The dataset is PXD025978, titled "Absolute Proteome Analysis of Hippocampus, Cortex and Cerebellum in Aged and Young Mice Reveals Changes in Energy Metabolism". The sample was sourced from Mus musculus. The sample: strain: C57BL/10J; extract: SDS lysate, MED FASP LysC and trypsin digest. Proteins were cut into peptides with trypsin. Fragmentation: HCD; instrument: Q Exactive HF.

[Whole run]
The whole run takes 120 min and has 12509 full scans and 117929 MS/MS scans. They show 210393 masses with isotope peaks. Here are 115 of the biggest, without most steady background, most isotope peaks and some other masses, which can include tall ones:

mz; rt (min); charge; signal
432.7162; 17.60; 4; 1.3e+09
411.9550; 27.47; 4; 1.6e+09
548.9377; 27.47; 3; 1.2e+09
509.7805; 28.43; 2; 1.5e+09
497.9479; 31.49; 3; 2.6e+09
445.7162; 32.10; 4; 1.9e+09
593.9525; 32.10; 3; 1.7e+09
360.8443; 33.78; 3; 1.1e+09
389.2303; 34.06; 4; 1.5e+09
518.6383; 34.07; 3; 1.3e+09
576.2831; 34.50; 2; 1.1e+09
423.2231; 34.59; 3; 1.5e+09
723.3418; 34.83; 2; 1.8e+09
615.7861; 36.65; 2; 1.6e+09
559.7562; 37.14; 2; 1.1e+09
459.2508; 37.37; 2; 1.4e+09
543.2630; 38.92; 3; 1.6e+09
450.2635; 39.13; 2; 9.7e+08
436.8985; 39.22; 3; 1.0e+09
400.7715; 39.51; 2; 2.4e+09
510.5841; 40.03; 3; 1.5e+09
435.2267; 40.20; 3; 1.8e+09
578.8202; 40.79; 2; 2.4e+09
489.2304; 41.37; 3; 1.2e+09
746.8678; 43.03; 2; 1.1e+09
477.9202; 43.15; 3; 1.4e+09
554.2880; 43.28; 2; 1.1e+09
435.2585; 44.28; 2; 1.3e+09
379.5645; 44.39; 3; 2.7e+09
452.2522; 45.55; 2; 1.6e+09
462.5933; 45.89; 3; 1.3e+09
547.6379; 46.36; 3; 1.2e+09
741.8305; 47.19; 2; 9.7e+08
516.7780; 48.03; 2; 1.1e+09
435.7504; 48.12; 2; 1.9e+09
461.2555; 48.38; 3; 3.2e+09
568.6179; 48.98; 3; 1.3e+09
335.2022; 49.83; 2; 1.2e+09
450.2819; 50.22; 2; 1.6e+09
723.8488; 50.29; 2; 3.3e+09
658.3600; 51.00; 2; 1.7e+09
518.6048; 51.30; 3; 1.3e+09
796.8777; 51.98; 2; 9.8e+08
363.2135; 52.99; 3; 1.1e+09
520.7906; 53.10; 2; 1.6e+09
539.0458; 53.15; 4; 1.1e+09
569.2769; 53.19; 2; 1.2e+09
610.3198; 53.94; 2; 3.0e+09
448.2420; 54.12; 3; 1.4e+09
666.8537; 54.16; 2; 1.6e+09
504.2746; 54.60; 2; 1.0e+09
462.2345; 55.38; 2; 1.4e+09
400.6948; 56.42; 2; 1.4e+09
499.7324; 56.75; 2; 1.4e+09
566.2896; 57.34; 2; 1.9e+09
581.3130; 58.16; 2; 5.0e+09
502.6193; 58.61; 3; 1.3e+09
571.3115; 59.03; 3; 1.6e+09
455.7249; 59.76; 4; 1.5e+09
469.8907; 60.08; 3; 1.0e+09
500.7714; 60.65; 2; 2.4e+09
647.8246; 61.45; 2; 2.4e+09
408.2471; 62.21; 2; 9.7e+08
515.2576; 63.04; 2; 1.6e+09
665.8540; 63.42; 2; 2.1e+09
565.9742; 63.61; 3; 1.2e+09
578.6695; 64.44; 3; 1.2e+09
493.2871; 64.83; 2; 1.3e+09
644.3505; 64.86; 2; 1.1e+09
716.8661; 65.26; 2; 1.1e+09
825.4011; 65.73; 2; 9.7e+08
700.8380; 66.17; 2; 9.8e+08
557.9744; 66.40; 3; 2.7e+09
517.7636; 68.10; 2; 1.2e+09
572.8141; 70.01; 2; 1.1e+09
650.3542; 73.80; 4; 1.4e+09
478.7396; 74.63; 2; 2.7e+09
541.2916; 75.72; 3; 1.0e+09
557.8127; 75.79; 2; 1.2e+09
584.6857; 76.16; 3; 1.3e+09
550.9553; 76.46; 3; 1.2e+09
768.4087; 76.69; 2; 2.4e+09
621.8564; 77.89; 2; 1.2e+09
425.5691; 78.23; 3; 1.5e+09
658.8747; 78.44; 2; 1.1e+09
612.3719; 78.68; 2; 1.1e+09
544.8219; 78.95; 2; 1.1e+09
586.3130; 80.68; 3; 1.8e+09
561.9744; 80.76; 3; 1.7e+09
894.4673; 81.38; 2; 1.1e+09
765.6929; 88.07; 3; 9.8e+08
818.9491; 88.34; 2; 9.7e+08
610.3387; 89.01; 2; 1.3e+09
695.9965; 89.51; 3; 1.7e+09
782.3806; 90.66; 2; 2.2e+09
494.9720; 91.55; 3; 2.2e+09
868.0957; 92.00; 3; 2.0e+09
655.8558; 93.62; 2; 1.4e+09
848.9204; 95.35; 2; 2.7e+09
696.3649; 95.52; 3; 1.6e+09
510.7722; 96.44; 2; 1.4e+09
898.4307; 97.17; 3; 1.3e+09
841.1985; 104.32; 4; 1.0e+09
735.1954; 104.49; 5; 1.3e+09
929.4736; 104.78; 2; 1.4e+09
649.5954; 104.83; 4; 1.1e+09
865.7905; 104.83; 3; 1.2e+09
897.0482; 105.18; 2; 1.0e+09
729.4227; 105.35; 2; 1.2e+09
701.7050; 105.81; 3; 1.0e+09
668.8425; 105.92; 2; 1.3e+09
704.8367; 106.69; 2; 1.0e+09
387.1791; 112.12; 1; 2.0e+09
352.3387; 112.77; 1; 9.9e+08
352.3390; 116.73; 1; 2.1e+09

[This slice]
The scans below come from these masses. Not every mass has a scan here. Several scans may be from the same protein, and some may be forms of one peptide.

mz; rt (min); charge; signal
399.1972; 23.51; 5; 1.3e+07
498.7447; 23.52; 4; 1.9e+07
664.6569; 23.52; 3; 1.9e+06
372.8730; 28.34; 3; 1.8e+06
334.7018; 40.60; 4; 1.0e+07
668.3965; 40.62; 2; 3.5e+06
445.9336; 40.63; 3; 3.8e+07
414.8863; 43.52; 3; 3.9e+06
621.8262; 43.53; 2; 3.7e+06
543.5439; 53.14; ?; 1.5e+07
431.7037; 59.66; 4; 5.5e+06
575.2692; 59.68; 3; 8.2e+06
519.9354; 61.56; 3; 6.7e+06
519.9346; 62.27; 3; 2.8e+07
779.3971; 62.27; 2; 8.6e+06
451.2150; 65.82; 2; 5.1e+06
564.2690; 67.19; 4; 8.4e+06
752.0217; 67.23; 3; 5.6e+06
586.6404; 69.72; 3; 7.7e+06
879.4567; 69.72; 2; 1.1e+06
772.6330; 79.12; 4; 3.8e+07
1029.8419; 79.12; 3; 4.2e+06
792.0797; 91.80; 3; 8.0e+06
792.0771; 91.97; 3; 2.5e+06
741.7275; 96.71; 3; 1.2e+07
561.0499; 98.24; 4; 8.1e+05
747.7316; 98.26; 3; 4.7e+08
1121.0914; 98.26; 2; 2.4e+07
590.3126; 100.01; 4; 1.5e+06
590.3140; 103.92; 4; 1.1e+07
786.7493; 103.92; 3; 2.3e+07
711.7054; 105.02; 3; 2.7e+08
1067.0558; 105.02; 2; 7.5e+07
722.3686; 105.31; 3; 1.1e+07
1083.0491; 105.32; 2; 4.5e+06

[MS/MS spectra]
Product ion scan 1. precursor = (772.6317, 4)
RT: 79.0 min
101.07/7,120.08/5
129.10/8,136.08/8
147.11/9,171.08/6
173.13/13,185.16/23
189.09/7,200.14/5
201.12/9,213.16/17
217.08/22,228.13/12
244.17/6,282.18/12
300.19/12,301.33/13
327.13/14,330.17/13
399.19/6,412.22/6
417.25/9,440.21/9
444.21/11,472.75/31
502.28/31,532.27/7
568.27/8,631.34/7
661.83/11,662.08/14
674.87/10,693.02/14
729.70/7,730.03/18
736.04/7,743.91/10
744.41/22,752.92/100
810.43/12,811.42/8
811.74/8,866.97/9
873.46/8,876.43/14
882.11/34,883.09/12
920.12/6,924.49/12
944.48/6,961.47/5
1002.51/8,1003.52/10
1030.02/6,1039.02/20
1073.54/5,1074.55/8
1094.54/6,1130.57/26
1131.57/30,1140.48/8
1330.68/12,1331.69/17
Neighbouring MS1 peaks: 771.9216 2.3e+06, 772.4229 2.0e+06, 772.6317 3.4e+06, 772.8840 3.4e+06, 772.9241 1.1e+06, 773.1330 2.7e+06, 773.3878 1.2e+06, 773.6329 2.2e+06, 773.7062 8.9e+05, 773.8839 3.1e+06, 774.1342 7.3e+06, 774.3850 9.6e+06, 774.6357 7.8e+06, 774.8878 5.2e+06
Likeliest peptide: TDLNPDNLQGGDDLDPNYVLSSRVRTGR - highly likely
Identified fragments: 752.92 -> y13++; 502.28 -> y13+++; 810.43 -> y14++; 866.97 -> y15++; 924.49 -> y16++; 1039.02 -> y19++; 693.02 -> y19+++; 811.42 -> y22+++; 882.11 -> y24+++; 920.12 -> y25+++; 217.08 -> b2+; 330.17 -> b3+; 444.21 -> b4+; 743.91 -> y13-H2O++; 744.41 -> y13-NH3++; 1030.02 -> y19-H2O++; 1094.54 -> y20-NH3++; 189.09 -> a2+; 173.13 -> int. LS-CO; 185.16 -> int. VL-CO; 200.14 -> int. LN-CO; 201.12 -> int. LS; 213.16 -> int. VL; 228.13 -> int. LN; 282.18 -> int. VLS-H2O; 300.19 -> int. VLS; 327.13 -> int. NPD; 440.21 -> int. DLNP; 568.27 -> int. PDNLQ; 101.07 -> Q immonium; 136.08 -> Y immonium

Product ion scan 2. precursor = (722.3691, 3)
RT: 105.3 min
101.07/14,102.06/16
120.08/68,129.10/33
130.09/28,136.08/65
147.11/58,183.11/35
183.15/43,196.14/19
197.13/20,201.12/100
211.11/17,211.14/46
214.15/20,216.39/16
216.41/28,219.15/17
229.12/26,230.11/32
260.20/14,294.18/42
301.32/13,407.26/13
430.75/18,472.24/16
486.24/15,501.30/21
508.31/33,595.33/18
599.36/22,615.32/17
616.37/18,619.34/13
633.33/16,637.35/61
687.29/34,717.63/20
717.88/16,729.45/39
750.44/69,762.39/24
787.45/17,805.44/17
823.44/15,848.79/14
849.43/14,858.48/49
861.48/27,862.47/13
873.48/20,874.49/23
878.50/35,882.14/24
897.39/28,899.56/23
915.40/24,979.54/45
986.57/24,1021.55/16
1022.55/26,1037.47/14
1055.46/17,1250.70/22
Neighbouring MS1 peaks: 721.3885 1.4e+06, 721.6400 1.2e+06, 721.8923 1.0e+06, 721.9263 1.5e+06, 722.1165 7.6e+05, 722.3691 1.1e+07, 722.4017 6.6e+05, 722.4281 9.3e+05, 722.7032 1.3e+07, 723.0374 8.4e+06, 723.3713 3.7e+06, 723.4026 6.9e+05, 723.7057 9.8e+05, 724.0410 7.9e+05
Likeliest peptide: EVFTRFC[Dioxidation]TGLTQIETLFK - highly likely
Identified fragments: 147.11 -> y1+; 294.18 -> y2+; 407.26 -> y3+; 508.31 -> y4+; 637.35 -> y5+; 750.44 -> y6+; 878.50 -> y7+; 979.54 -> y8+; 1250.70 -> y11+; 229.12 -> b2+; 633.33 -> b5+; 915.40 -> b7+; 129.10 -> y1-H2O+; 130.09 -> y1-NH3+; 619.34 -> y5-H2O+; 861.48 -> y7-NH3+; 430.75 -> y7-H2O++; 211.11 -> b2-H2O+; 615.32 -> b5-H2O+; 762.39 -> b6-H2O+; 897.39 -> b7-H2O+; 1055.46 -> b9-H2O+; 102.06 -> a1+; 201.12 -> a2+; 230.11 -> int. TQ; 472.24 -> int. TQIE; 101.07 -> Q immonium; 120.08 -> F immonium

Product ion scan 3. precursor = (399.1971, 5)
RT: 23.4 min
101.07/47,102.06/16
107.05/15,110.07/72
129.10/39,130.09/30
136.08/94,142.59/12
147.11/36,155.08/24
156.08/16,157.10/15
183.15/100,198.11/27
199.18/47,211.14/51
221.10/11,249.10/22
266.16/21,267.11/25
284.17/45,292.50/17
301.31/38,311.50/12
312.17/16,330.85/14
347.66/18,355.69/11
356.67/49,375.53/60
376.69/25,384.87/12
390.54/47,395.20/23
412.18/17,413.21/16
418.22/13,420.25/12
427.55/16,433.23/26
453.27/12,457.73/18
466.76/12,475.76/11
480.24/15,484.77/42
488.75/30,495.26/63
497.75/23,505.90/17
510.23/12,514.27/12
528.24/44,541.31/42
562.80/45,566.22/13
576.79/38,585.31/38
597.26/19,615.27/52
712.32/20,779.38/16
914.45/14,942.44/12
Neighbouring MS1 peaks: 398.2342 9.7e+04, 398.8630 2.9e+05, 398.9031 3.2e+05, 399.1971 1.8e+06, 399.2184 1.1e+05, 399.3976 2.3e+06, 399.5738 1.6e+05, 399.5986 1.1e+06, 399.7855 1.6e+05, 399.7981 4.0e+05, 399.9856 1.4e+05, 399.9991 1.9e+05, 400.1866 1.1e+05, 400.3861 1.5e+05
Likeliest peptide: PIIEERHGGYQPSDEHK - almost certain
Identified fragments: 147.11 -> y1+; 284.17 -> y2+; 142.59 -> y2++; 413.21 -> y3+; 528.24 -> y4+; 615.27 -> y5+; 712.32 -> y6+; 356.67 -> y6++; 211.14 -> b2+; 453.27 -> b4+; 292.50 -> b7+++; 466.76 -> b8++; 311.50 -> b8+++; 495.26 -> b9++; 576.79 -> b10++; 384.87 -> b10+++; 427.55 -> b11+++; 129.10 -> y1-H2O+; 130.09 -> y1-NH3+; 266.16 -> y2-H2O+; 395.20 -> y3-H2O+; 198.11 -> y3-H2O++; 510.23 -> y4-H2O+; 597.26 -> y5-H2O+; 347.66 -> y6-H2O++; 412.18 -> y7-NH3++; 183.15 -> a2+; 249.10 -> int. EH-H2O; 267.11 -> int. EH; 566.22 -> int. PSDEH; 101.07 -> Q immonium; 102.06 -> E immonium; 110.07 -> H immonium; 136.08 -> Y immonium

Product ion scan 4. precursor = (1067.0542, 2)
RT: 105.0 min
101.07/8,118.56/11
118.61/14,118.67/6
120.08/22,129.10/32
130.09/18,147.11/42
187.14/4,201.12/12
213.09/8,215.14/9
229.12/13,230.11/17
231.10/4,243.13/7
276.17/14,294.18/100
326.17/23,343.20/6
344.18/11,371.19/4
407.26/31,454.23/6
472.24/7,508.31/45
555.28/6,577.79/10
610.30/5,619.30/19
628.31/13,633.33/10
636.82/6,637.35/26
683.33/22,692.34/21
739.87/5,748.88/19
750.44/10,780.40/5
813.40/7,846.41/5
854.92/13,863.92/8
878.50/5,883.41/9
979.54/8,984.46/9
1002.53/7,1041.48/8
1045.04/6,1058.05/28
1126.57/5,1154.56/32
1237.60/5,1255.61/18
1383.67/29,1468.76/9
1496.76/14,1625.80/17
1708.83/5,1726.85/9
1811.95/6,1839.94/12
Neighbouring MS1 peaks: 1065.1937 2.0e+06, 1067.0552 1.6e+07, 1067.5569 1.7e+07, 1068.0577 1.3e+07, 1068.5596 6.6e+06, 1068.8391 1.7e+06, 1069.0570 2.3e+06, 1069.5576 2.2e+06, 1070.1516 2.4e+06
Relative to scan 2, the neutral mass is about 31.99 Da lighter. The peaks in common include scan 2's y1+, y2+, y3+, y4+, y5+, y6+, y7+ and y8+. Shifted by that mass: that scan's b7+ to 883.41.
Likeliest peptide: EVFTRFCTGLTQIETLFK - almost certain
Identified fragments: 147.11 -> y1+; 294.18 -> y2+; 407.26 -> y3+; 508.31 -> y4+; 637.35 -> y5+; 750.44 -> y6+; 878.50 -> y7+; 979.54 -> y8+; 1002.53 -> y17++; 229.12 -> b2+; 633.33 -> b5+; 780.40 -> b6+; 883.41 -> b7+; 984.46 -> b8+; 1041.48 -> b9+; 1154.56 -> b10+; 577.79 -> b10++; 1255.61 -> b11+; 628.31 -> b11++; 1383.67 -> b12+; 692.34 -> b12++; 1496.76 -> b13+; 748.88 -> b13++; 1625.80 -> b14+; 813.40 -> b14++; 1726.85 -> b15+; 863.92 -> b15++; 1839.94 -> b16+; 129.10 -> y1-H2O+; 130.09 -> y1-NH3+; 276.17 -> y2-H2O+; 1237.60 -> b11-H2O+; 619.30 -> b11-H2O++; 683.33 -> b12-H2O++; 739.87 -> b13-H2O++; 1708.83 -> b15-H2O+; 854.92 -> b15-H2O++; 201.12 -> a2+; 1126.57 -> a10+; 1468.76 -> a13+; 1058.05 -> p-H2O++; 187.14 -> int. LT-CO; 213.09 -> int. ET-H2O; 215.14 -> int. LT; 230.11 -> int. TQ; 231.10 -> int. ET; 243.13 -> int. IE; 326.17 -> int. IET-H2O; 343.20 -> int. LTQ; 344.18 -> int. IET; 371.19 -> int. QIE; 472.24 -> int. TQIE; 101.07 -> Q immonium; 120.08 -> F immonium

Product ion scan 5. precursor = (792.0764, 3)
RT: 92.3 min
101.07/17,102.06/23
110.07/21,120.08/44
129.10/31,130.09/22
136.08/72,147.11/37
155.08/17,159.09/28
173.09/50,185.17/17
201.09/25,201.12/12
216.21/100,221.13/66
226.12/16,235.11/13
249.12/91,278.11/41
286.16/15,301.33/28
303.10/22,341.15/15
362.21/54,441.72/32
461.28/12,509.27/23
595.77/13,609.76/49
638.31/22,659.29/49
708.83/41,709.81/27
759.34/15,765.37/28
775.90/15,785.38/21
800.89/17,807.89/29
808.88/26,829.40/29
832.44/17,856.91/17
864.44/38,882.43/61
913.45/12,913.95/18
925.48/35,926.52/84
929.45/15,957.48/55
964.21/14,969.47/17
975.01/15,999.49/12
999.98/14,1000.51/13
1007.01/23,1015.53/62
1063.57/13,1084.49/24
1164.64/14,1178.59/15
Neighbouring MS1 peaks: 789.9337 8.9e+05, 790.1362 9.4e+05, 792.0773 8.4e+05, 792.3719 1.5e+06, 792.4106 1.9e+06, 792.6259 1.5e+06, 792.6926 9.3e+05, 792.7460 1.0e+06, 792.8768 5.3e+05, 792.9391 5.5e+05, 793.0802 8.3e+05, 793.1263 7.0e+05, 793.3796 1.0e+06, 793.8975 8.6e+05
Likeliest peptide: TFLVWINEEDHLRVISM[Oxidation]QK - highly likely
Identified fragments: 147.11 -> y1+; 807.89 -> y13++; 864.44 -> y14++; 957.48 -> y15++; 1007.01 -> y16++; 249.12 -> b2+; 362.21 -> b3+; 461.28 -> b4+; 129.10 -> y1-H2O+; 130.09 -> y1-NH3+; 775.90 -> y13-CH4SO++; 832.44 -> y14-CH4SO++; 925.48 -> y15-CH4SO++; 975.01 -> y16-CH4SO++; 221.13 -> a2+; 101.07 -> Q immonium; 102.06 -> E immonium; 110.07 -> H immonium; 120.08 -> F immonium; 159.09 -> W immonium

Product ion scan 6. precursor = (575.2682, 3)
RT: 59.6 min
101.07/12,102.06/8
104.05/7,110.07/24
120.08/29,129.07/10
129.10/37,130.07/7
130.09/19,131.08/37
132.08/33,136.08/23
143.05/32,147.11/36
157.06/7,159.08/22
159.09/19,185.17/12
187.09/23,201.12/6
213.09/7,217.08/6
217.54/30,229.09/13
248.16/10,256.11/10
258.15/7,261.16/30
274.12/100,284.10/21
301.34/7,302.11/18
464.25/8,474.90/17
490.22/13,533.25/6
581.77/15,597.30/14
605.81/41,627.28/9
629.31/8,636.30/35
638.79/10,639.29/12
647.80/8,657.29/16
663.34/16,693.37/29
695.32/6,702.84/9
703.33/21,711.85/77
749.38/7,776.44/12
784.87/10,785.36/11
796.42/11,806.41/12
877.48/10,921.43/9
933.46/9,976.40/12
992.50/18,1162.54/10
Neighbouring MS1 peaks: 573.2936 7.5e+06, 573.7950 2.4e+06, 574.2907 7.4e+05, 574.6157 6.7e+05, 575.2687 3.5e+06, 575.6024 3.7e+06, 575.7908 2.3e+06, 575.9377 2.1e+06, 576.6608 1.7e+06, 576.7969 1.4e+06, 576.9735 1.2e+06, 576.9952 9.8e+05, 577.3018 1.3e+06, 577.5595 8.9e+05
Likeliest peptide: DWPDARGIWHNDNK - highly likely
Identified fragments: 147.11 -> y1+; 261.16 -> y2+; 131.08 -> y2++; 490.22 -> y4+; 627.28 -> y5+; 605.81 -> y10++; 711.85 -> y12++; 474.90 -> y12+++; 302.11 -> b2+; 129.10 -> y1-H2O+; 130.09 -> y1-NH3+; 597.30 -> y10-NH3++; 702.84 -> y12-H2O++; 703.33 -> y12-NH3++; 284.10 -> b2-H2O+; 274.12 -> a2+; 213.09 -> int. PD; 110.07 -> H immonium; 159.09 -> W immonium

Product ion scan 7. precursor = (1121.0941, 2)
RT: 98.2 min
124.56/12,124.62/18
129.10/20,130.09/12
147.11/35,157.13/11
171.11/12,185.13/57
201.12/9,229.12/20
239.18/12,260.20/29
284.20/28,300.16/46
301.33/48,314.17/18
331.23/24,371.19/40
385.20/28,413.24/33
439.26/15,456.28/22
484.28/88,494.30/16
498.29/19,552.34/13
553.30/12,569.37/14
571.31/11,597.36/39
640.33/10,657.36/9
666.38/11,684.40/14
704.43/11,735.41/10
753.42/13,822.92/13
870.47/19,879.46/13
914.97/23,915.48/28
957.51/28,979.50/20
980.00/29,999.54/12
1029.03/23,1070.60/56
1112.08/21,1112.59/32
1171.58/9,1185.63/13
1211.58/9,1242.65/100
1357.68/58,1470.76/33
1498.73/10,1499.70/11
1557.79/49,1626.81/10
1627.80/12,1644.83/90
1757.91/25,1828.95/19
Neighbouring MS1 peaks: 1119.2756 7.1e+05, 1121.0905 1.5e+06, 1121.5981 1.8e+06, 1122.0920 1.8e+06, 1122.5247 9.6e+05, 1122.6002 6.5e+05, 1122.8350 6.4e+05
Likeliest peptide: LAVEALSSLDGDLSGRYYALK - almost certain
Identified fragments: 147.11 -> y1+; 260.20 -> y2+; 331.23 -> y3+; 494.30 -> y4+; 657.36 -> y5+; 957.51 -> y8+; 1070.60 -> y9+; 1185.63 -> y10+; 1242.65 -> y11+; 1357.68 -> y12+; 1470.76 -> y13+; 1557.79 -> y14+; 1644.83 -> y15+; 822.92 -> y15++; 1757.91 -> y16+; 879.46 -> y16++; 1828.95 -> y17+; 914.97 -> y17++; 979.50 -> y18++; 1029.03 -> y19++; 185.13 -> b2+; 284.20 -> b3+; 413.24 -> b4+; 484.28 -> b5+; 597.36 -> b6+; 684.40 -> b7+; 999.54 -> b10+; 1171.58 -> b12+; 129.10 -> y1-H2O+; 130.09 -> y1-NH3+; 640.33 -> y5-NH3+; 1626.81 -> y15-H2O+; 1627.80 -> y15-NH3+; 666.38 -> b7-H2O+; 753.42 -> b8-H2O+; 157.13 -> a2+; 456.28 -> a5+; 569.37 -> a6+; 1112.08 -> p-H2O++; 1112.59 -> p-NH3++; 171.11 -> int. AV; 201.12 -> int. LS; 229.12 -> int. VE; 300.16 -> int. AVE; 314.17 -> int. EAL; 371.19 -> int. AVEA; 915.48 -> y17++ 13C; 980.00 -> y18++ 13C

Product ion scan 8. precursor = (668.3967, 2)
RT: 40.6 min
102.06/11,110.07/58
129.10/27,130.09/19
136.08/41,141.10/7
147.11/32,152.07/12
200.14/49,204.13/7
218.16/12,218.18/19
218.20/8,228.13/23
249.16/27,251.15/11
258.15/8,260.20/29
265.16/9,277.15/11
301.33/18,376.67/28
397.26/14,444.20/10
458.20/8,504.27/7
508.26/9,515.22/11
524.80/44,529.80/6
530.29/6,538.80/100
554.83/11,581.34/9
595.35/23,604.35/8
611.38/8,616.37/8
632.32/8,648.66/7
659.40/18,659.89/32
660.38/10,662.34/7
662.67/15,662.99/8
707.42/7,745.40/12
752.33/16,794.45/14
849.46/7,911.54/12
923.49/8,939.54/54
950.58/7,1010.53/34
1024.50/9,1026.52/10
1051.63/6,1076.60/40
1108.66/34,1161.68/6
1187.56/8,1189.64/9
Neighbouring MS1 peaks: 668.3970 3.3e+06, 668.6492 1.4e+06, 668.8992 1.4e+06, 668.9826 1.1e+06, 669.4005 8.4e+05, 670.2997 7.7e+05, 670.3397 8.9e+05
Likeliest peptide: NLGTGLRAGVHIK - almost certain
Identified fragments: 147.11 -> y1+; 260.20 -> y2+; 397.26 -> y3+; 950.58 -> y9+; 1051.63 -> y10+; 1108.66 -> y11+; 554.83 -> y11++; 611.38 -> y12++; 228.13 -> b2+; 939.54 -> b10+; 1076.60 -> b11+; 538.80 -> b11++; 595.35 -> b12++; 129.10 -> y1-H2O+; 130.09 -> y1-NH3+; 529.80 -> b11-H2O++; 530.29 -> b11-NH3++; 200.14 -> a2+; 911.54 -> a10+; 659.40 -> p-H2O++; 251.15 -> int. HI; 110.07 -> H immonium

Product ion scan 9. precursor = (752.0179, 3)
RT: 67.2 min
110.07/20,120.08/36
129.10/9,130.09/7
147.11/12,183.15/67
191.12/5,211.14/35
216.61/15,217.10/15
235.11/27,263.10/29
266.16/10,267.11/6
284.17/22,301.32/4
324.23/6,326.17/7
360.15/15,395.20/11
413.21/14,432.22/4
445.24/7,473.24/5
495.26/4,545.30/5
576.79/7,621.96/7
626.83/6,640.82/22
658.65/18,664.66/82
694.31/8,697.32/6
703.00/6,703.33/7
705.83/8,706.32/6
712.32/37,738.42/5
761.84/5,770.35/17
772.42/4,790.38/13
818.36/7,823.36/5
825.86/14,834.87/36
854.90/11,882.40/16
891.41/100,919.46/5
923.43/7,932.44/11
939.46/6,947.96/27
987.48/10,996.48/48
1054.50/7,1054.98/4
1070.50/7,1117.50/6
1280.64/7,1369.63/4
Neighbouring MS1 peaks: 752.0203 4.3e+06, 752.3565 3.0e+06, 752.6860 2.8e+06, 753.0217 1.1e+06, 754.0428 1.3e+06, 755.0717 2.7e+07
Relative to scan 3, this peptide measures about 262.08 Da heavier. The peaks in common include that scan's y1+, y2+, y3+ and y6+. Moved by the same mass: that scan's b2+ to 473.24 (b4+ here).
Likeliest peptide: FDPIIEERHGGYQPSDEHK - highly likely
Identified fragments: 147.11 -> y1+; 284.17 -> y2+; 413.21 -> y3+; 712.32 -> y6+; 1117.50 -> y10+; 705.83 -> y12++; 770.35 -> y13++; 834.87 -> y14++; 891.41 -> y15++; 947.96 -> y16++; 996.48 -> y17++; 664.66 -> y17+++; 703.00 -> y18+++; 263.10 -> b2+; 360.15 -> b3+; 473.24 -> b4+; 129.10 -> y1-H2O+; 130.09 -> y1-NH3+; 266.16 -> y2-H2O+; 395.20 -> y3-H2O+; 694.31 -> y6-H2O+; 823.36 -> y7-NH3+; 761.84 -> y13-NH3++; 825.86 -> y14-H2O++; 882.40 -> y15-H2O++; 987.48 -> y17-H2O++; 854.90 -> b15-H2O++; 235.11 -> a2+; 445.24 -> a4+; 183.15 -> int. PI-CO; 211.14 -> int. PI; 267.11 -> int. EH; 324.23 -> int. PII; 326.17 -> int. DPI; 110.07 -> H immonium; 120.08 -> F immonium

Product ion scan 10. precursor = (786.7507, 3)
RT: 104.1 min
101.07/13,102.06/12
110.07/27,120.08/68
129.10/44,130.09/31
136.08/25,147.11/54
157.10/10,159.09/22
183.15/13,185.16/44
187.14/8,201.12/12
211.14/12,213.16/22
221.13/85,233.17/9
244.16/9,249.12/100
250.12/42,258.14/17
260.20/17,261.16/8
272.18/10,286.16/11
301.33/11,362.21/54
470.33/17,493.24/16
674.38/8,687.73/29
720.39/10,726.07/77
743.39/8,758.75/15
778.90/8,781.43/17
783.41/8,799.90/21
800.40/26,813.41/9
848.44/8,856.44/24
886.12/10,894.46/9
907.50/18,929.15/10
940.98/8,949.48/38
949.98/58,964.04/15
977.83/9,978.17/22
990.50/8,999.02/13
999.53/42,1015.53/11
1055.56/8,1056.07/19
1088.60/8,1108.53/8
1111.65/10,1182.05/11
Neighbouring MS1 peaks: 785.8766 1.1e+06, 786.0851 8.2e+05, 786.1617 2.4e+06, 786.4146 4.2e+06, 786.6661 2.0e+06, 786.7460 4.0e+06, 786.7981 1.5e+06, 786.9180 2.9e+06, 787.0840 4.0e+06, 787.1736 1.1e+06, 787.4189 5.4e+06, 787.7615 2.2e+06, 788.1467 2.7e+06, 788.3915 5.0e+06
Relative to scan 5, this peptide measures about 15.98 Da lighter. The peaks in common include that scan's b2+, b3+ and y1+. Moved by the same mass, divided by the ion's charge: scan 5's y13++ to 799.90, y14++ to 856.44, y15++ to 949.48, y16++ to 999.02.
Likeliest peptide: TFLVWINEEDHLRVISMQK - highly likely
Identified fragments: 147.11 -> y1+; 493.24 -> y4+; 799.90 -> y13++; 856.44 -> y14++; 949.48 -> y15++; 999.02 -> y16++; 1055.56 -> y17++; 249.12 -> b2+; 362.21 -> b3+; 129.10 -> y1-H2O+; 130.09 -> y1-NH3+; 258.14 -> y2-NH3+; 990.50 -> y16-NH3++; 221.13 -> a2+; 185.16 -> int. LV-CO; 201.12 -> int. IS; 213.16 -> int. LV; 233.17 -> int. FL-CO; 261.16 -> int. FL; 286.16 -> int. VW; 101.07 -> Q immonium; 102.06 -> E immonium; 110.07 -> H immonium; 120.08 -> F immonium; 159.09 -> W immonium; 800.40 -> y13++ 13C; 949.98 -> y15++ 13C

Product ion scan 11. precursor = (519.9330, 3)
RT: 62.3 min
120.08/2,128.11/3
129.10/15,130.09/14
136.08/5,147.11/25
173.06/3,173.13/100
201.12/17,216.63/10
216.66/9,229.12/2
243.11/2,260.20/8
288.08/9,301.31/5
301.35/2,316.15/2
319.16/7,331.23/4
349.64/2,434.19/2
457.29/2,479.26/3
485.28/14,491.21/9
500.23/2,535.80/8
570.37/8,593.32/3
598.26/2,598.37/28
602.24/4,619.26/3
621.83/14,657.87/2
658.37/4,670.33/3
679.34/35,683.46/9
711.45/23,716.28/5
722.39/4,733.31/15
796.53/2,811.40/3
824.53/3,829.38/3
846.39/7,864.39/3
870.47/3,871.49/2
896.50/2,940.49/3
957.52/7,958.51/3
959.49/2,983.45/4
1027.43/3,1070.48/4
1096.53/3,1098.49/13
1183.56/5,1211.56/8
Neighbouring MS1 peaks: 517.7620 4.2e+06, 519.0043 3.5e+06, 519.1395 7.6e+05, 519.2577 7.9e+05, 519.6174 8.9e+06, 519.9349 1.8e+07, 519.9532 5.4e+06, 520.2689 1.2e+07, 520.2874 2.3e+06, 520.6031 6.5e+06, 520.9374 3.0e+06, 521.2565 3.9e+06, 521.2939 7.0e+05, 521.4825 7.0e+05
Compared with scan 7, this peptide measures about 683.40 Da lighter. Shared peaks include that scan's y1+, y2+, y3+ and y8+. Shifted by that mass: that scan's b10+ to 316.15 (b3+ here).
Likeliest peptide: SLDGDLSGRYYALK - almost certain
Identified fragments: 147.11 -> y1+; 260.20 -> y2+; 331.23 -> y3+; 870.47 -> y7+; 957.52 -> y8+; 479.26 -> y8++; 535.80 -> y9++; 593.32 -> y10++; 621.83 -> y11++; 679.34 -> y12++; 201.12 -> b2+; 316.15 -> b3+; 129.10 -> y1-H2O+; 130.09 -> y1-NH3+; 940.49 -> y8-NH3+; 670.33 -> y12-H2O++; 173.13 -> a2+; 173.06 -> int. DG; 229.12 -> int. LD; 288.08 -> int. DGD; 136.08 -> Y immonium

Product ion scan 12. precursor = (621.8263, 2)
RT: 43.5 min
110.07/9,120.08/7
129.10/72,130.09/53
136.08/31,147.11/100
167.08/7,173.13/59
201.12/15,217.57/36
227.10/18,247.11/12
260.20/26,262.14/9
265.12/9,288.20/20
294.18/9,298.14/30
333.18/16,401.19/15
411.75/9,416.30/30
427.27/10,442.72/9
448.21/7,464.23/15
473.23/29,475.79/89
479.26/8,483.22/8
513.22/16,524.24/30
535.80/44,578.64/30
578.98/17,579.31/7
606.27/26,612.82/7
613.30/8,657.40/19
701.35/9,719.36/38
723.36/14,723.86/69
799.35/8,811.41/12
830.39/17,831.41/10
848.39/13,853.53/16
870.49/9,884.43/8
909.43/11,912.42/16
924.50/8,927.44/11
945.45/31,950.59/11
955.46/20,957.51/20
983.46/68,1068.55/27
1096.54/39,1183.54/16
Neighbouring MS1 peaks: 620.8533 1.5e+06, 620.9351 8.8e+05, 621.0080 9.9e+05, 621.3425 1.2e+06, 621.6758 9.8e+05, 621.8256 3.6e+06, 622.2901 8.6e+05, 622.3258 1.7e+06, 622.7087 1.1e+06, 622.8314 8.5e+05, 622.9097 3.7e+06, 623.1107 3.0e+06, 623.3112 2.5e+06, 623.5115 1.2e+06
Against scan 11, the neutral mass is about 315.14 Da lighter. Shared peaks include scan 11's y1+, y2+, y7+, y8+, y8++ and y9++.
Likeliest peptide: GDLSGRYYALK - almost certain
Identified fragments: 147.11 -> y1+; 260.20 -> y2+; 870.49 -> y7+; 957.51 -> y8+; 479.26 -> y8++; 535.80 -> y9++; 912.42 -> b8+; 983.46 -> b9+; 1096.54 -> b10+; 129.10 -> y1-H2O+; 130.09 -> y1-NH3+; 884.43 -> a8+; 955.46 -> a9+; 1068.55 -> a10+; 612.82 -> p-H2O++; 464.23 -> int. SGRY; 136.08 -> Y immonium

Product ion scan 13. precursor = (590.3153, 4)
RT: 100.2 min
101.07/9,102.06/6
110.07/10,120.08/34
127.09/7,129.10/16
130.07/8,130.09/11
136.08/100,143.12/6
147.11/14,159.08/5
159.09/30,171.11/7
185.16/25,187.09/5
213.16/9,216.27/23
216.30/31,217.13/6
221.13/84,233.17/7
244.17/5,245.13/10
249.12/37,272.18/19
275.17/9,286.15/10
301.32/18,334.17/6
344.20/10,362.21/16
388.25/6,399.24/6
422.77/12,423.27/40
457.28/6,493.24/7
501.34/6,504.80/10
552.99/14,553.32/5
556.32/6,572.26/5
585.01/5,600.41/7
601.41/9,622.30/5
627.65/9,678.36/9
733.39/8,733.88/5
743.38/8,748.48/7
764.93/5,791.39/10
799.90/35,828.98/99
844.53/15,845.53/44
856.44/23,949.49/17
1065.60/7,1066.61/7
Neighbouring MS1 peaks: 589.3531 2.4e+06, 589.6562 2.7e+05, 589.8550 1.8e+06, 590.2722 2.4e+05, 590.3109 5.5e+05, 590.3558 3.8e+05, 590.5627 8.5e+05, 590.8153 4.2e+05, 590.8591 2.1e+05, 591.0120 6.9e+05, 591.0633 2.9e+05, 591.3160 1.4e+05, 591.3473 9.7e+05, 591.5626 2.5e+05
Same neutral mass as scan 10, in a different charge state, but 4 min earlier. Shared peaks include that scan's b2+, b3+, y1+, y4+, y13++, y14++ and y15++.
Likeliest peptide: TFLVWINEEDHLRVISMQK - highly likely
Identified fragments: 147.11 -> y1+; 275.17 -> y2+; 493.24 -> y4+; 556.32 -> y9++; 678.36 -> y11++; 799.90 -> y13++; 856.44 -> y14++; 949.49 -> y15++; 249.12 -> b2+; 362.21 -> b3+; 129.10 -> y1-H2O+; 130.09 -> y1-NH3+; 733.88 -> y12-H2O++; 791.39 -> y13-NH3++; 344.20 -> b3-H2O+; 221.13 -> a2+; 399.24 -> int. LVW; 101.07 -> Q immonium; 102.06 -> E immonium; 110.07 -> H immonium; 120.08 -> F immonium; 159.09 -> W immonium
Another precursor seems to contribute: LGYPFVIIAGK (2+), giving 171.11 -> b2+; 334.17 -> b3+; 388.25 -> y4+; 501.34 -> y5+; 844.53 -> y8+

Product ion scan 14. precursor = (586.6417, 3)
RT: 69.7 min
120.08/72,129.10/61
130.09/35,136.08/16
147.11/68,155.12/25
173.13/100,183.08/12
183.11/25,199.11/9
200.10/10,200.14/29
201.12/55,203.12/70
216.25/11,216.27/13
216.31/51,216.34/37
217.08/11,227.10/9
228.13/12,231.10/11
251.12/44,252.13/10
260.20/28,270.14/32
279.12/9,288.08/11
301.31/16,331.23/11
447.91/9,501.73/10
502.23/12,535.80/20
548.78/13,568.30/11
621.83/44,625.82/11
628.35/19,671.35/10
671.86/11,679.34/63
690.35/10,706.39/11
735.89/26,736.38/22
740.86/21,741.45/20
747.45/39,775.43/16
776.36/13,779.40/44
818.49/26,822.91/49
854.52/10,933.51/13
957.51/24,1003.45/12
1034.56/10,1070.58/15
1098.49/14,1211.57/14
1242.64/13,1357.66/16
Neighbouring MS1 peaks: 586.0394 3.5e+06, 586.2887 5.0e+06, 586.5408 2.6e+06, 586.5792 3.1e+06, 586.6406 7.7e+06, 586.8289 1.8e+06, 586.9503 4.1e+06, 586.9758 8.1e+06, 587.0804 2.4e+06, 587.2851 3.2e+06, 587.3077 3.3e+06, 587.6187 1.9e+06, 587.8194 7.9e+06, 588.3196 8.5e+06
Against scan 11, this peptide measures about 200.13 Da heavier. The peaks in common include scan 11's y1+, y2+, y3+, y8+, y9++, y11++ and y12++.
Likeliest peptide: LSSLDGDLSGRYYALK - almost certain
Identified fragments: 147.11 -> y1+; 260.20 -> y2+; 331.23 -> y3+; 957.51 -> y8+; 535.80 -> y9++; 1242.64 -> y11+; 621.83 -> y11++; 1357.66 -> y12+; 679.34 -> y12++; 735.89 -> y13++; 779.40 -> y14++; 822.91 -> y15++; 201.12 -> b2+; 129.10 -> y1-H2O+; 130.09 -> y1-NH3+; 183.11 -> b2-H2O+; 270.14 -> b3-H2O+; 740.86 -> b14-H2O++; 173.13 -> a2+; 288.08 -> int. DGD; 136.08 -> Y immonium

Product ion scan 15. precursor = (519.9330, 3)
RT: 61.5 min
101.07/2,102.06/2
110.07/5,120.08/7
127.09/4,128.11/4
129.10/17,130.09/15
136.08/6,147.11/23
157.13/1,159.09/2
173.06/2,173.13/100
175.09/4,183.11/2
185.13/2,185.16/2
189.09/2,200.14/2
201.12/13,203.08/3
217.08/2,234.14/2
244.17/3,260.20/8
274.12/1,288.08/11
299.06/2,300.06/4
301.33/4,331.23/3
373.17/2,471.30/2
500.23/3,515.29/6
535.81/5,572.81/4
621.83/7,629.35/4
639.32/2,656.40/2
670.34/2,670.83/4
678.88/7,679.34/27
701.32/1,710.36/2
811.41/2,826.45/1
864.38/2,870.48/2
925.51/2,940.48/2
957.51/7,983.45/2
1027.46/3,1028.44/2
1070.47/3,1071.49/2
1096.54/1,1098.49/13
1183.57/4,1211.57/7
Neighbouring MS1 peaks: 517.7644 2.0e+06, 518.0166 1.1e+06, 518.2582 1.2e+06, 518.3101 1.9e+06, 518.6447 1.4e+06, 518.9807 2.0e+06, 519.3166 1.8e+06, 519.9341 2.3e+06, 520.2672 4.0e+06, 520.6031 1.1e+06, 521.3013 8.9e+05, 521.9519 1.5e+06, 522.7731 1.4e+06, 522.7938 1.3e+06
Same precursor as scan 11. The peaks in common include scan 11's y1+, y2+, y3+, y7+, y8+, y9++, y11++ and y12++.
Likeliest peptide: SLDGDLSGRYYALK - almost certain
Identified fragments: 147.11 -> y1+; 260.20 -> y2+; 331.23 -> y3+; 870.48 -> y7+; 957.51 -> y8+; 535.81 -> y9++; 621.83 -> y11++; 679.34 -> y12++; 201.12 -> b2+; 373.17 -> b4+; 129.10 -> y1-H2O+; 130.09 -> y1-NH3+; 940.48 -> y8-NH3+; 670.34 -> y12-H2O++; 670.83 -> y12-NH3++; 183.11 -> b2-H2O+; 173.13 -> a2+; 157.13 -> int. AL-CO; 173.06 -> int. DG; 185.13 -> int. AL; 288.08 -> int. DGD; 136.08 -> Y immonium

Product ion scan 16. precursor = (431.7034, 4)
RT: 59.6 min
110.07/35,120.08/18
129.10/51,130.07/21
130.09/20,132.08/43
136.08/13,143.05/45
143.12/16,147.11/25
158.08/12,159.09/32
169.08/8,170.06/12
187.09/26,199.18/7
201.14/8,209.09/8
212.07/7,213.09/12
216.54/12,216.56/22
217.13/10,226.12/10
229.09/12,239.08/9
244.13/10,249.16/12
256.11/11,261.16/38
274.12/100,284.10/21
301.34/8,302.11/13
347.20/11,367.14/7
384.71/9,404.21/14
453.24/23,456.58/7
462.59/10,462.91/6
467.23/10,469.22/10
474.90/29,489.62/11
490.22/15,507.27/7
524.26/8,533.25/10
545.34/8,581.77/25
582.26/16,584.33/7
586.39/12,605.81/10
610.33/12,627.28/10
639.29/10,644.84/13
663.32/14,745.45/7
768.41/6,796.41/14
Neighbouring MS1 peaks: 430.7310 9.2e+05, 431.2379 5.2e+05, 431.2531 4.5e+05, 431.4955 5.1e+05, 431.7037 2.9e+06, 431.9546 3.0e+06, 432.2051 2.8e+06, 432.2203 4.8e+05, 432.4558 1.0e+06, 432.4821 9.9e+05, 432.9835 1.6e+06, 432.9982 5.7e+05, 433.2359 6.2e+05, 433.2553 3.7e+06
Same neutral mass as scan 6, at another charge and at about the same time. The peaks in common include that scan's b2+, y1+, y2+, y4+, y5+, y10++ and y12+++.
Likeliest peptide: DWPDARGIWHNDNK - almost certain
Identified fragments: 147.11 -> y1+; 261.16 -> y2+; 490.22 -> y4+; 627.28 -> y5+; 605.81 -> y10++; 404.21 -> y10+++; 663.32 -> y11++; 474.90 -> y12+++; 302.11 -> b2+; 129.10 -> y1-H2O+; 130.09 -> y1-NH3+; 244.13 -> y2-NH3+; 284.10 -> b2-H2O+; 274.12 -> a2+; 367.14 -> int. HND; 610.33 -> int. PDARGI; 110.07 -> H immonium; 159.09 -> W immonium

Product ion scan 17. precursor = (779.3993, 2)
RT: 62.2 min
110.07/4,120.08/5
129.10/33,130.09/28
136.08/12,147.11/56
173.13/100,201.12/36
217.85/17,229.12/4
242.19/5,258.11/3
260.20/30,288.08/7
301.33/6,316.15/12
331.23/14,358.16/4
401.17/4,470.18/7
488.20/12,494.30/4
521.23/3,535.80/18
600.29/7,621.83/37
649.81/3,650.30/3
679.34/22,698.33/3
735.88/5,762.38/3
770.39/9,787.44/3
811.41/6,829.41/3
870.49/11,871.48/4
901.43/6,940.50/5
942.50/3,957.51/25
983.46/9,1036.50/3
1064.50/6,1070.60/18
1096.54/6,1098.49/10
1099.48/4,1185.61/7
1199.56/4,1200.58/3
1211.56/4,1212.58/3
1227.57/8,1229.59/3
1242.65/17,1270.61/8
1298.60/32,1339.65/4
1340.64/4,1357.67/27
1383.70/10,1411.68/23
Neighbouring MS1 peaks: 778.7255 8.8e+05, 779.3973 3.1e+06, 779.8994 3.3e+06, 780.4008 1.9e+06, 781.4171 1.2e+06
Same neutral mass as scan 11, at another charge and at about the same time. Shared peaks include scan 11's y1+, y2+, y3+, y7+, y8+, y9++, y11++ and y12++.
Likeliest peptide: SLDGDLSGRYYALK - almost certain
Identified fragments: 147.11 -> y1+; 260.20 -> y2+; 331.23 -> y3+; 494.30 -> y4+; 870.49 -> y7+; 957.51 -> y8+; 1070.60 -> y9+; 535.80 -> y9++; 1185.61 -> y10+; 1242.65 -> y11+; 621.83 -> y11++; 1357.67 -> y12+; 679.34 -> y12++; 735.88 -> y13++; 201.12 -> b2+; 316.15 -> b3+; 488.20 -> b5+; 901.43 -> b9+; 1064.50 -> b10+; 1227.57 -> b11+; 1298.60 -> b12+; 649.81 -> b12++; 1411.68 -> b13+; 129.10 -> y1-H2O+; 130.09 -> y1-NH3+; 242.19 -> y2-H2O+; 940.50 -> y8-NH3+; 1340.64 -> y12-NH3+; 470.18 -> b5-H2O+; 173.13 -> a2+; 1036.50 -> a10+; 1199.56 -> a11+; 1270.61 -> a12+; 1383.70 -> a13+; 770.39 -> p-H2O++; 229.12 -> int. LD; 288.08 -> int. DGD; 401.17 -> int. LDGD; 136.08 -> Y immonium; 650.30 -> b12++ 13C

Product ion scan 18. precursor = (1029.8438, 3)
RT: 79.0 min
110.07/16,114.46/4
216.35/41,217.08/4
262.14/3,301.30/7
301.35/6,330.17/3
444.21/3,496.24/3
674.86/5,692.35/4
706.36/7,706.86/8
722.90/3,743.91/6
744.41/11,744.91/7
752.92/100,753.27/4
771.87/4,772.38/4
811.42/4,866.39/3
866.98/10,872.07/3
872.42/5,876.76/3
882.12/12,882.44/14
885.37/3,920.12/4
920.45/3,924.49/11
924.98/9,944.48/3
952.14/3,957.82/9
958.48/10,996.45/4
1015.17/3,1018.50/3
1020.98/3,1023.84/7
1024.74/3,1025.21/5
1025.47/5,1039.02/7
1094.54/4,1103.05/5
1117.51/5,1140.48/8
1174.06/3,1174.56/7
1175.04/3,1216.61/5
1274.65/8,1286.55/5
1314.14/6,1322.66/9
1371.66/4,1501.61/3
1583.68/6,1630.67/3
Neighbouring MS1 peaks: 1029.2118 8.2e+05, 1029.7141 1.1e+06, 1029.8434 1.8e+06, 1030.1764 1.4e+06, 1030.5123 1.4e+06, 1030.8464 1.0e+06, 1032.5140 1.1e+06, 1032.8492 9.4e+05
The same neutral mass as scan 1, at another charge and at about the same time. Shared peaks include scan 1's b2+, b3+, b4+, y13++, y15++, y16++, y19++ and y25+++.
Likeliest peptide: TDLNPDNLQGGDDLDPNYVLSSRVRTGR - highly likely
Identified fragments: 752.92 -> y13++; 866.98 -> y15++; 924.49 -> y16++; 1039.02 -> y19++; 1103.05 -> y20++; 1216.61 -> y22++; 1322.66 -> y24++; 920.12 -> y25+++; 957.82 -> y26+++; 217.08 -> b2+; 330.17 -> b3+; 444.21 -> b4+; 1583.68 -> b15+; 743.91 -> y13-H2O++; 744.41 -> y13-NH3++; 1094.54 -> y20-NH3++; 1314.14 -> y24-NH3++; 866.39 -> b8-NH3+; 1023.84 -> p-H2O+++

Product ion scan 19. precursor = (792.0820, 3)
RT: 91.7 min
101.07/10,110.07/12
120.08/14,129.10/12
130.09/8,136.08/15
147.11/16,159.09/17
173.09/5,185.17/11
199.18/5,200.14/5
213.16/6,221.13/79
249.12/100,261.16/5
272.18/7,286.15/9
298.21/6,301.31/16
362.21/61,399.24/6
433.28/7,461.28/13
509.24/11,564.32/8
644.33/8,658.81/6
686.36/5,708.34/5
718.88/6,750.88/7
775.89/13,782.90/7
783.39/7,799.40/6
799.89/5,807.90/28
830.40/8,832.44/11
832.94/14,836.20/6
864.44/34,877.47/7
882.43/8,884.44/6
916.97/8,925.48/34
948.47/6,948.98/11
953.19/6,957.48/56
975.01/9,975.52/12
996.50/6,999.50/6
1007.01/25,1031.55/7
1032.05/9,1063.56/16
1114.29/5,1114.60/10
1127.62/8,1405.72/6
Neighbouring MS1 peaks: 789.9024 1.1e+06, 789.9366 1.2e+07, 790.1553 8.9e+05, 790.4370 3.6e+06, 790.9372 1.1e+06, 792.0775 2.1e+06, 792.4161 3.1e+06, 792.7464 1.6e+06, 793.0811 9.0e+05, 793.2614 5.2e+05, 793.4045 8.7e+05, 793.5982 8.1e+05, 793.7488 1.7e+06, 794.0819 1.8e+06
The same precursor as scan 5. Shared peaks include that scan's b2+, b3+, b4+, y1+, y13++, y14++, y15++ and y16++.
Likeliest peptide: TFLVWINEEDHLRVISM[Oxidation]QK - almost certain
Identified fragments: 147.11 -> y1+; 509.24 -> y4+; 1127.62 -> y9+; 564.32 -> y9++; 686.36 -> y11++; 750.88 -> y12++; 807.90 -> y13++; 864.44 -> y14++; 957.48 -> y15++; 1007.01 -> y16++; 1063.56 -> y17++; 249.12 -> b2+; 362.21 -> b3+; 461.28 -> b4+; 129.10 -> y1-H2O+; 130.09 -> y1-NH3+; 718.88 -> y12-CH4SO++; 832.44 -> y14-CH4SO++; 925.48 -> y15-CH4SO++; 948.47 -> y15-H2O++; 948.98 -> y15-NH3++; 975.01 -> y16-CH4SO++; 221.13 -> a2+; 433.28 -> a4+; 185.17 -> int. LV-CO; 213.16 -> int. LV; 261.16 -> int. FL; 286.15 -> int. VW; 399.24 -> int. LVW; 101.07 -> Q immonium; 110.07 -> H immonium; 120.08 -> F immonium; 159.09 -> W immonium; 832.94 -> y14-CH4SO++ 13C

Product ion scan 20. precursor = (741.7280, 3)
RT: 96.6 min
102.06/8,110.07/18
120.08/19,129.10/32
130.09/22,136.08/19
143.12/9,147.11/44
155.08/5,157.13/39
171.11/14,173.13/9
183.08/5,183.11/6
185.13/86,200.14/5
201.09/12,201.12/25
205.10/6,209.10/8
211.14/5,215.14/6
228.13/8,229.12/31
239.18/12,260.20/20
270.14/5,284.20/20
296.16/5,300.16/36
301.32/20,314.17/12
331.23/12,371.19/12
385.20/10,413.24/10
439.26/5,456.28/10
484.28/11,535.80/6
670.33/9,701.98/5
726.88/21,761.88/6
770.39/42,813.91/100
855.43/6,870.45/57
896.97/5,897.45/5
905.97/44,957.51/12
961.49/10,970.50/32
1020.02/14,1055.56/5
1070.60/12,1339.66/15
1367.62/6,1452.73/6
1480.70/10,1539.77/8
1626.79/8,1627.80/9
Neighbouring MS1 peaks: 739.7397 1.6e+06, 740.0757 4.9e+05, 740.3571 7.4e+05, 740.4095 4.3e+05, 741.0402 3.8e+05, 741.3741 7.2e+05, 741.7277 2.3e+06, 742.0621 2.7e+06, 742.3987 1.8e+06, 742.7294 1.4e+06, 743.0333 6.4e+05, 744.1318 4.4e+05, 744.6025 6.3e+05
Likeliest peptide: LAVEALSSLD[Dehydrated]GDLSGRYYALK - about even; or LAVEALSSLDGD[Dehydrated]LSGRYYALK - about even
Identified fragments, assuming the first: 147.11 -> y1+; 260.20 -> y2+; 331.23 -> y3+; 957.51 -> y8+; 1070.60 -> y9+; 535.80 -> y9++; 1339.66 -> y12+; 670.33 -> y12++; 1452.73 -> y13+; 726.88 -> y13++; 1539.77 -> y14+; 770.39 -> y14++; 1626.79 -> y15+; 813.91 -> y15++; 870.45 -> y16++; 905.97 -> y17++; 970.50 -> y18++; 1020.02 -> y19++; 1055.56 -> y20++; 185.13 -> b2+; 284.20 -> b3+; 413.24 -> b4+; 484.28 -> b5+; 129.10 -> y1-H2O+; 130.09 -> y1-NH3+; 761.88 -> y14-NH3++; 896.97 -> y17-H2O++; 897.45 -> y17-NH3++; 961.49 -> y18-H2O++; 157.13 -> a2+; 456.28 -> a5+; 143.12 -> int. AV-CO; 171.11 -> int. AV; 173.13 -> int. LS-CO; 183.08 -> int. EA-H2O; 183.11 -> int. LS-H2O; 201.09 -> int. EA; 201.12 -> int. LS; 229.12 -> int. VE; 296.16 -> int. EAL-H2O; 300.16 -> int. AVE; 314.17 -> int. EAL; 371.19 -> int. AVEA; 102.06 -> E immonium; 136.08 -> Y immonium; 1627.80 -> y15+ 13C

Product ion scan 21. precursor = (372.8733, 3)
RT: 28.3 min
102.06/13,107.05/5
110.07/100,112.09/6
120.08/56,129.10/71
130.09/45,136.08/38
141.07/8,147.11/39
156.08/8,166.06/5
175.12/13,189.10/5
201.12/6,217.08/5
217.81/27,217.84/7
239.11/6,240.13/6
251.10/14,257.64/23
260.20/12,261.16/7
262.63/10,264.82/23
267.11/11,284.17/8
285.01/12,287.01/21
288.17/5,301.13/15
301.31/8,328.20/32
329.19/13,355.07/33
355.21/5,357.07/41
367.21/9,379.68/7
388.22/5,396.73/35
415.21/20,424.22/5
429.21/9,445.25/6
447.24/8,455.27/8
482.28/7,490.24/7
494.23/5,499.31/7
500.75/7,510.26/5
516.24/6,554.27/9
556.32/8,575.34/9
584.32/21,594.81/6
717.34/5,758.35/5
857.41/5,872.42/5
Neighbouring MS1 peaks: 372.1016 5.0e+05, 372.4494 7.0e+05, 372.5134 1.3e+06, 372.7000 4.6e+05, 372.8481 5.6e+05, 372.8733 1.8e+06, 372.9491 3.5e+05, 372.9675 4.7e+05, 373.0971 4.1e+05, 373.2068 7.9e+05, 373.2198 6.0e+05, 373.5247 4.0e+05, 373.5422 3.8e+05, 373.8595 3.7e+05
Likeliest peptide: HEKFSEVLK - almost certain
Identified fragments: 147.11 -> y1+; 260.20 -> y2+; 575.34 -> y5+; 288.17 -> y5++; 284.17 -> y7+++; 267.11 -> b2+; 758.35 -> b6+; 379.68 -> b6++; 857.41 -> b7+; 429.21 -> b7++; 129.10 -> y1-H2O+; 130.09 -> y1-NH3+; 189.10 -> b3-H2O++; 262.63 -> b4-H2O++; 239.11 -> a2+; 367.21 -> a3+; 102.06 -> E immonium; 110.07 -> H immonium; 120.08 -> F immonium

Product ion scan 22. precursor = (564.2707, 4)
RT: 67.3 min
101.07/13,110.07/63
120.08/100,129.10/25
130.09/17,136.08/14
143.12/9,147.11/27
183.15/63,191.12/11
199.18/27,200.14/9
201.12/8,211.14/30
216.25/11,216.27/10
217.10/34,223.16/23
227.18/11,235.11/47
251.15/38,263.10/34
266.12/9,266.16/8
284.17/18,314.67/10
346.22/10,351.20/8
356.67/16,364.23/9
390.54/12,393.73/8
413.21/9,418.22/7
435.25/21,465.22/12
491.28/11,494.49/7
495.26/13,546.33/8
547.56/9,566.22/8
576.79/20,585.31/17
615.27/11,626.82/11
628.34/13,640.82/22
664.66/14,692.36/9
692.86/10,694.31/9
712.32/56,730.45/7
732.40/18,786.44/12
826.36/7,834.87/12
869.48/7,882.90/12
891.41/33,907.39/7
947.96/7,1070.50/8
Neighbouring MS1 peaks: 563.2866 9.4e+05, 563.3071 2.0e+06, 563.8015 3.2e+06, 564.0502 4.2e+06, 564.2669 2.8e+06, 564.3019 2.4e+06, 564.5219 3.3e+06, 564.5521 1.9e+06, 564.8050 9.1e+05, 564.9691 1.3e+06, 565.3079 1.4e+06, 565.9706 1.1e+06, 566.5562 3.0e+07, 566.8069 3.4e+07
Same neutral mass as scan 9, at another charge and at about the same time. The peaks in common include that scan's y1+, y2+, y3+, y6+, y14++, y15++, y16++ and y17+++.
Likeliest peptide: FDPIIEERHGGYQPSDEHK - almost certain
Identified fragments: 147.11 -> y1+; 284.17 -> y2+; 413.21 -> y3+; 615.27 -> y5+; 712.32 -> y6+; 356.67 -> y6++; 834.87 -> y14++; 891.41 -> y15++; 947.96 -> y16++; 664.66 -> y17+++; 263.10 -> b2+; 129.10 -> y1-H2O+; 130.09 -> y1-NH3+; 266.16 -> y2-H2O+; 694.31 -> y6-H2O+; 826.36 -> y14-NH3++; 882.90 -> y15-NH3++; 235.11 -> a2+; 183.15 -> int. PI-CO; 199.18 -> int. II-CO; 211.14 -> int. PI; 227.18 -> int. II; 566.22 -> int. PSDEH; 101.07 -> Q immonium; 110.07 -> H immonium; 120.08 -> F immonium; 136.08 -> Y immonium

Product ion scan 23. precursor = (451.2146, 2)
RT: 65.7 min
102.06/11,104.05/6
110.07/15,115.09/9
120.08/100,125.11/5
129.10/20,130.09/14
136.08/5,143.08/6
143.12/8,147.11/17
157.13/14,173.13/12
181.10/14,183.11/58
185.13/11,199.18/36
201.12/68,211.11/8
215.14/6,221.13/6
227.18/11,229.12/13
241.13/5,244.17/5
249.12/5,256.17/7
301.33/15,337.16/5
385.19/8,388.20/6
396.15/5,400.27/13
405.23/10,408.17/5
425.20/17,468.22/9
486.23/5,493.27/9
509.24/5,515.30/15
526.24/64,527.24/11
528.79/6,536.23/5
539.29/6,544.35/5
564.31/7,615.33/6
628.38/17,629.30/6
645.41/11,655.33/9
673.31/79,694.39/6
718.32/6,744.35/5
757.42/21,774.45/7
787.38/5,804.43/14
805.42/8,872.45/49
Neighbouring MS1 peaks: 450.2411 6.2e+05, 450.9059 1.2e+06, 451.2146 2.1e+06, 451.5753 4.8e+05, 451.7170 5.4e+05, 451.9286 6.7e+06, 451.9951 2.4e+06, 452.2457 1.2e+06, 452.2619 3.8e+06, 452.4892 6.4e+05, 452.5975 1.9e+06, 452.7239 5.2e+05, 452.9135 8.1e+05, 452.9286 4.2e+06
Likeliest peptide: EVFTRFC - highly likely
Identified fragments: 425.20 -> y3+; 526.24 -> y4+; 673.31 -> y5+; 337.16 -> y5++; 229.12 -> b2+; 408.17 -> y3-NH3+; 211.11 -> b2-H2O+; 615.33 -> b5-H2O+; 102.06 -> a1+; 201.12 -> a2+; 405.23 -> int. FTR; 120.08 -> F immonium

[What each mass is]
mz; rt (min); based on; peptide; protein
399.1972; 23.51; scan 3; PIIEERHGGYQPSDEHK; Ckb
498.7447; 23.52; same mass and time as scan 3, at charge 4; PIIEERHGGYQPSDEHK; Ckb
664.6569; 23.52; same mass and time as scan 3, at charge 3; PIIEERHGGYQPSDEHK; Ckb
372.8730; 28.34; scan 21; HEKFSEVLK; Ckb
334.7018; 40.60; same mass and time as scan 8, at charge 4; NLGTGLRAGVHIK; Ckb (or a close relative)
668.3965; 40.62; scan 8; NLGTGLRAGVHIK; Ckb (or a close relative)
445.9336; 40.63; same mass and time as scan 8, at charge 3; NLGTGLRAGVHIK; Ckb (or a close relative)
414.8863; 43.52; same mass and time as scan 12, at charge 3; GDLSGRYYALK; Ckb
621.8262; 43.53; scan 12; GDLSGRYYALK; Ckb
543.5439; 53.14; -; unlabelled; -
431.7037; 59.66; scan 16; DWPDARGIWHNDNK; Ckb (or a close relative)
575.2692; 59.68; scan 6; DWPDARGIWHNDNK; Ckb (or a close relative)
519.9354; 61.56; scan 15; SLDGDLSGRYYALK; Ckb
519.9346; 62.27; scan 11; SLDGDLSGRYYALK; Ckb
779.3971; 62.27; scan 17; SLDGDLSGRYYALK; Ckb
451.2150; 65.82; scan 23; EVFTRFC; Ckb
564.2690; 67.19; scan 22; FDPIIEERHGGYQPSDEHK; Ckb
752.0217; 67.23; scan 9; FDPIIEERHGGYQPSDEHK; Ckb
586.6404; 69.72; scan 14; LSSLDGDLSGRYYALK; Ckb
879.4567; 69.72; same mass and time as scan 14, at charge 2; LSSLDGDLSGRYYALK; Ckb
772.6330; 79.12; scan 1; TDLNPDNLQGGDDLDPNYVLSSRVRTGR; Ckb
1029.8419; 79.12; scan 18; TDLNPDNLQGGDDLDPNYVLSSRVRTGR; Ckb
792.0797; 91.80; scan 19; TFLVWINEEDHLRVISM[Oxidation]QK; Ckb
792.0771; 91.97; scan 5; TFLVWINEEDHLRVISM[Oxidation]QK; Ckb
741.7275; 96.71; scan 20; LAVEALSSLD[Dehydrated]GDLSGRYYALK (site uncertain); Ckb
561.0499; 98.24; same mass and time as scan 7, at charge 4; LAVEALSSLDGDLSGRYYALK; Ckb
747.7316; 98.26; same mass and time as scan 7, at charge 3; LAVEALSSLDGDLSGRYYALK; Ckb
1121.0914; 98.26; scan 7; LAVEALSSLDGDLSGRYYALK; Ckb
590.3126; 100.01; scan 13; TFLVWINEEDHLRVISMQK; Ckb
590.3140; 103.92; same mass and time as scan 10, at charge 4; TFLVWINEEDHLRVISMQK; Ckb
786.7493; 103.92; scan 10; TFLVWINEEDHLRVISMQK; Ckb
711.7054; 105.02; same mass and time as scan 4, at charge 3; EVFTRFCTGLTQIETLFK; Ckb
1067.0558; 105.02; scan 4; EVFTRFCTGLTQIETLFK; Ckb
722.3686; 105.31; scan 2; EVFTRFC[Dioxidation]TGLTQIETLFK; Ckb
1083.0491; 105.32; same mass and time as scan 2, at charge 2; EVFTRFC[Dioxidation]TGLTQIETLFK; Ckb

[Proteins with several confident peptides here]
- Scans 1, 2, 3, 4, 5, 6, 7, 8, 9, 10, 11, 12, 13, 14, 15, 16, 17, 18, 19, 20, 21, 22 and 23: 13 peptides of Creatine kinase B-type (Ckb, Q04447). These scans cover residues 89-135, 157-177, 210-242, 248-265, 286-298 and 305-313 of its 381 residues. 2 of the peptides could also come from a close relative.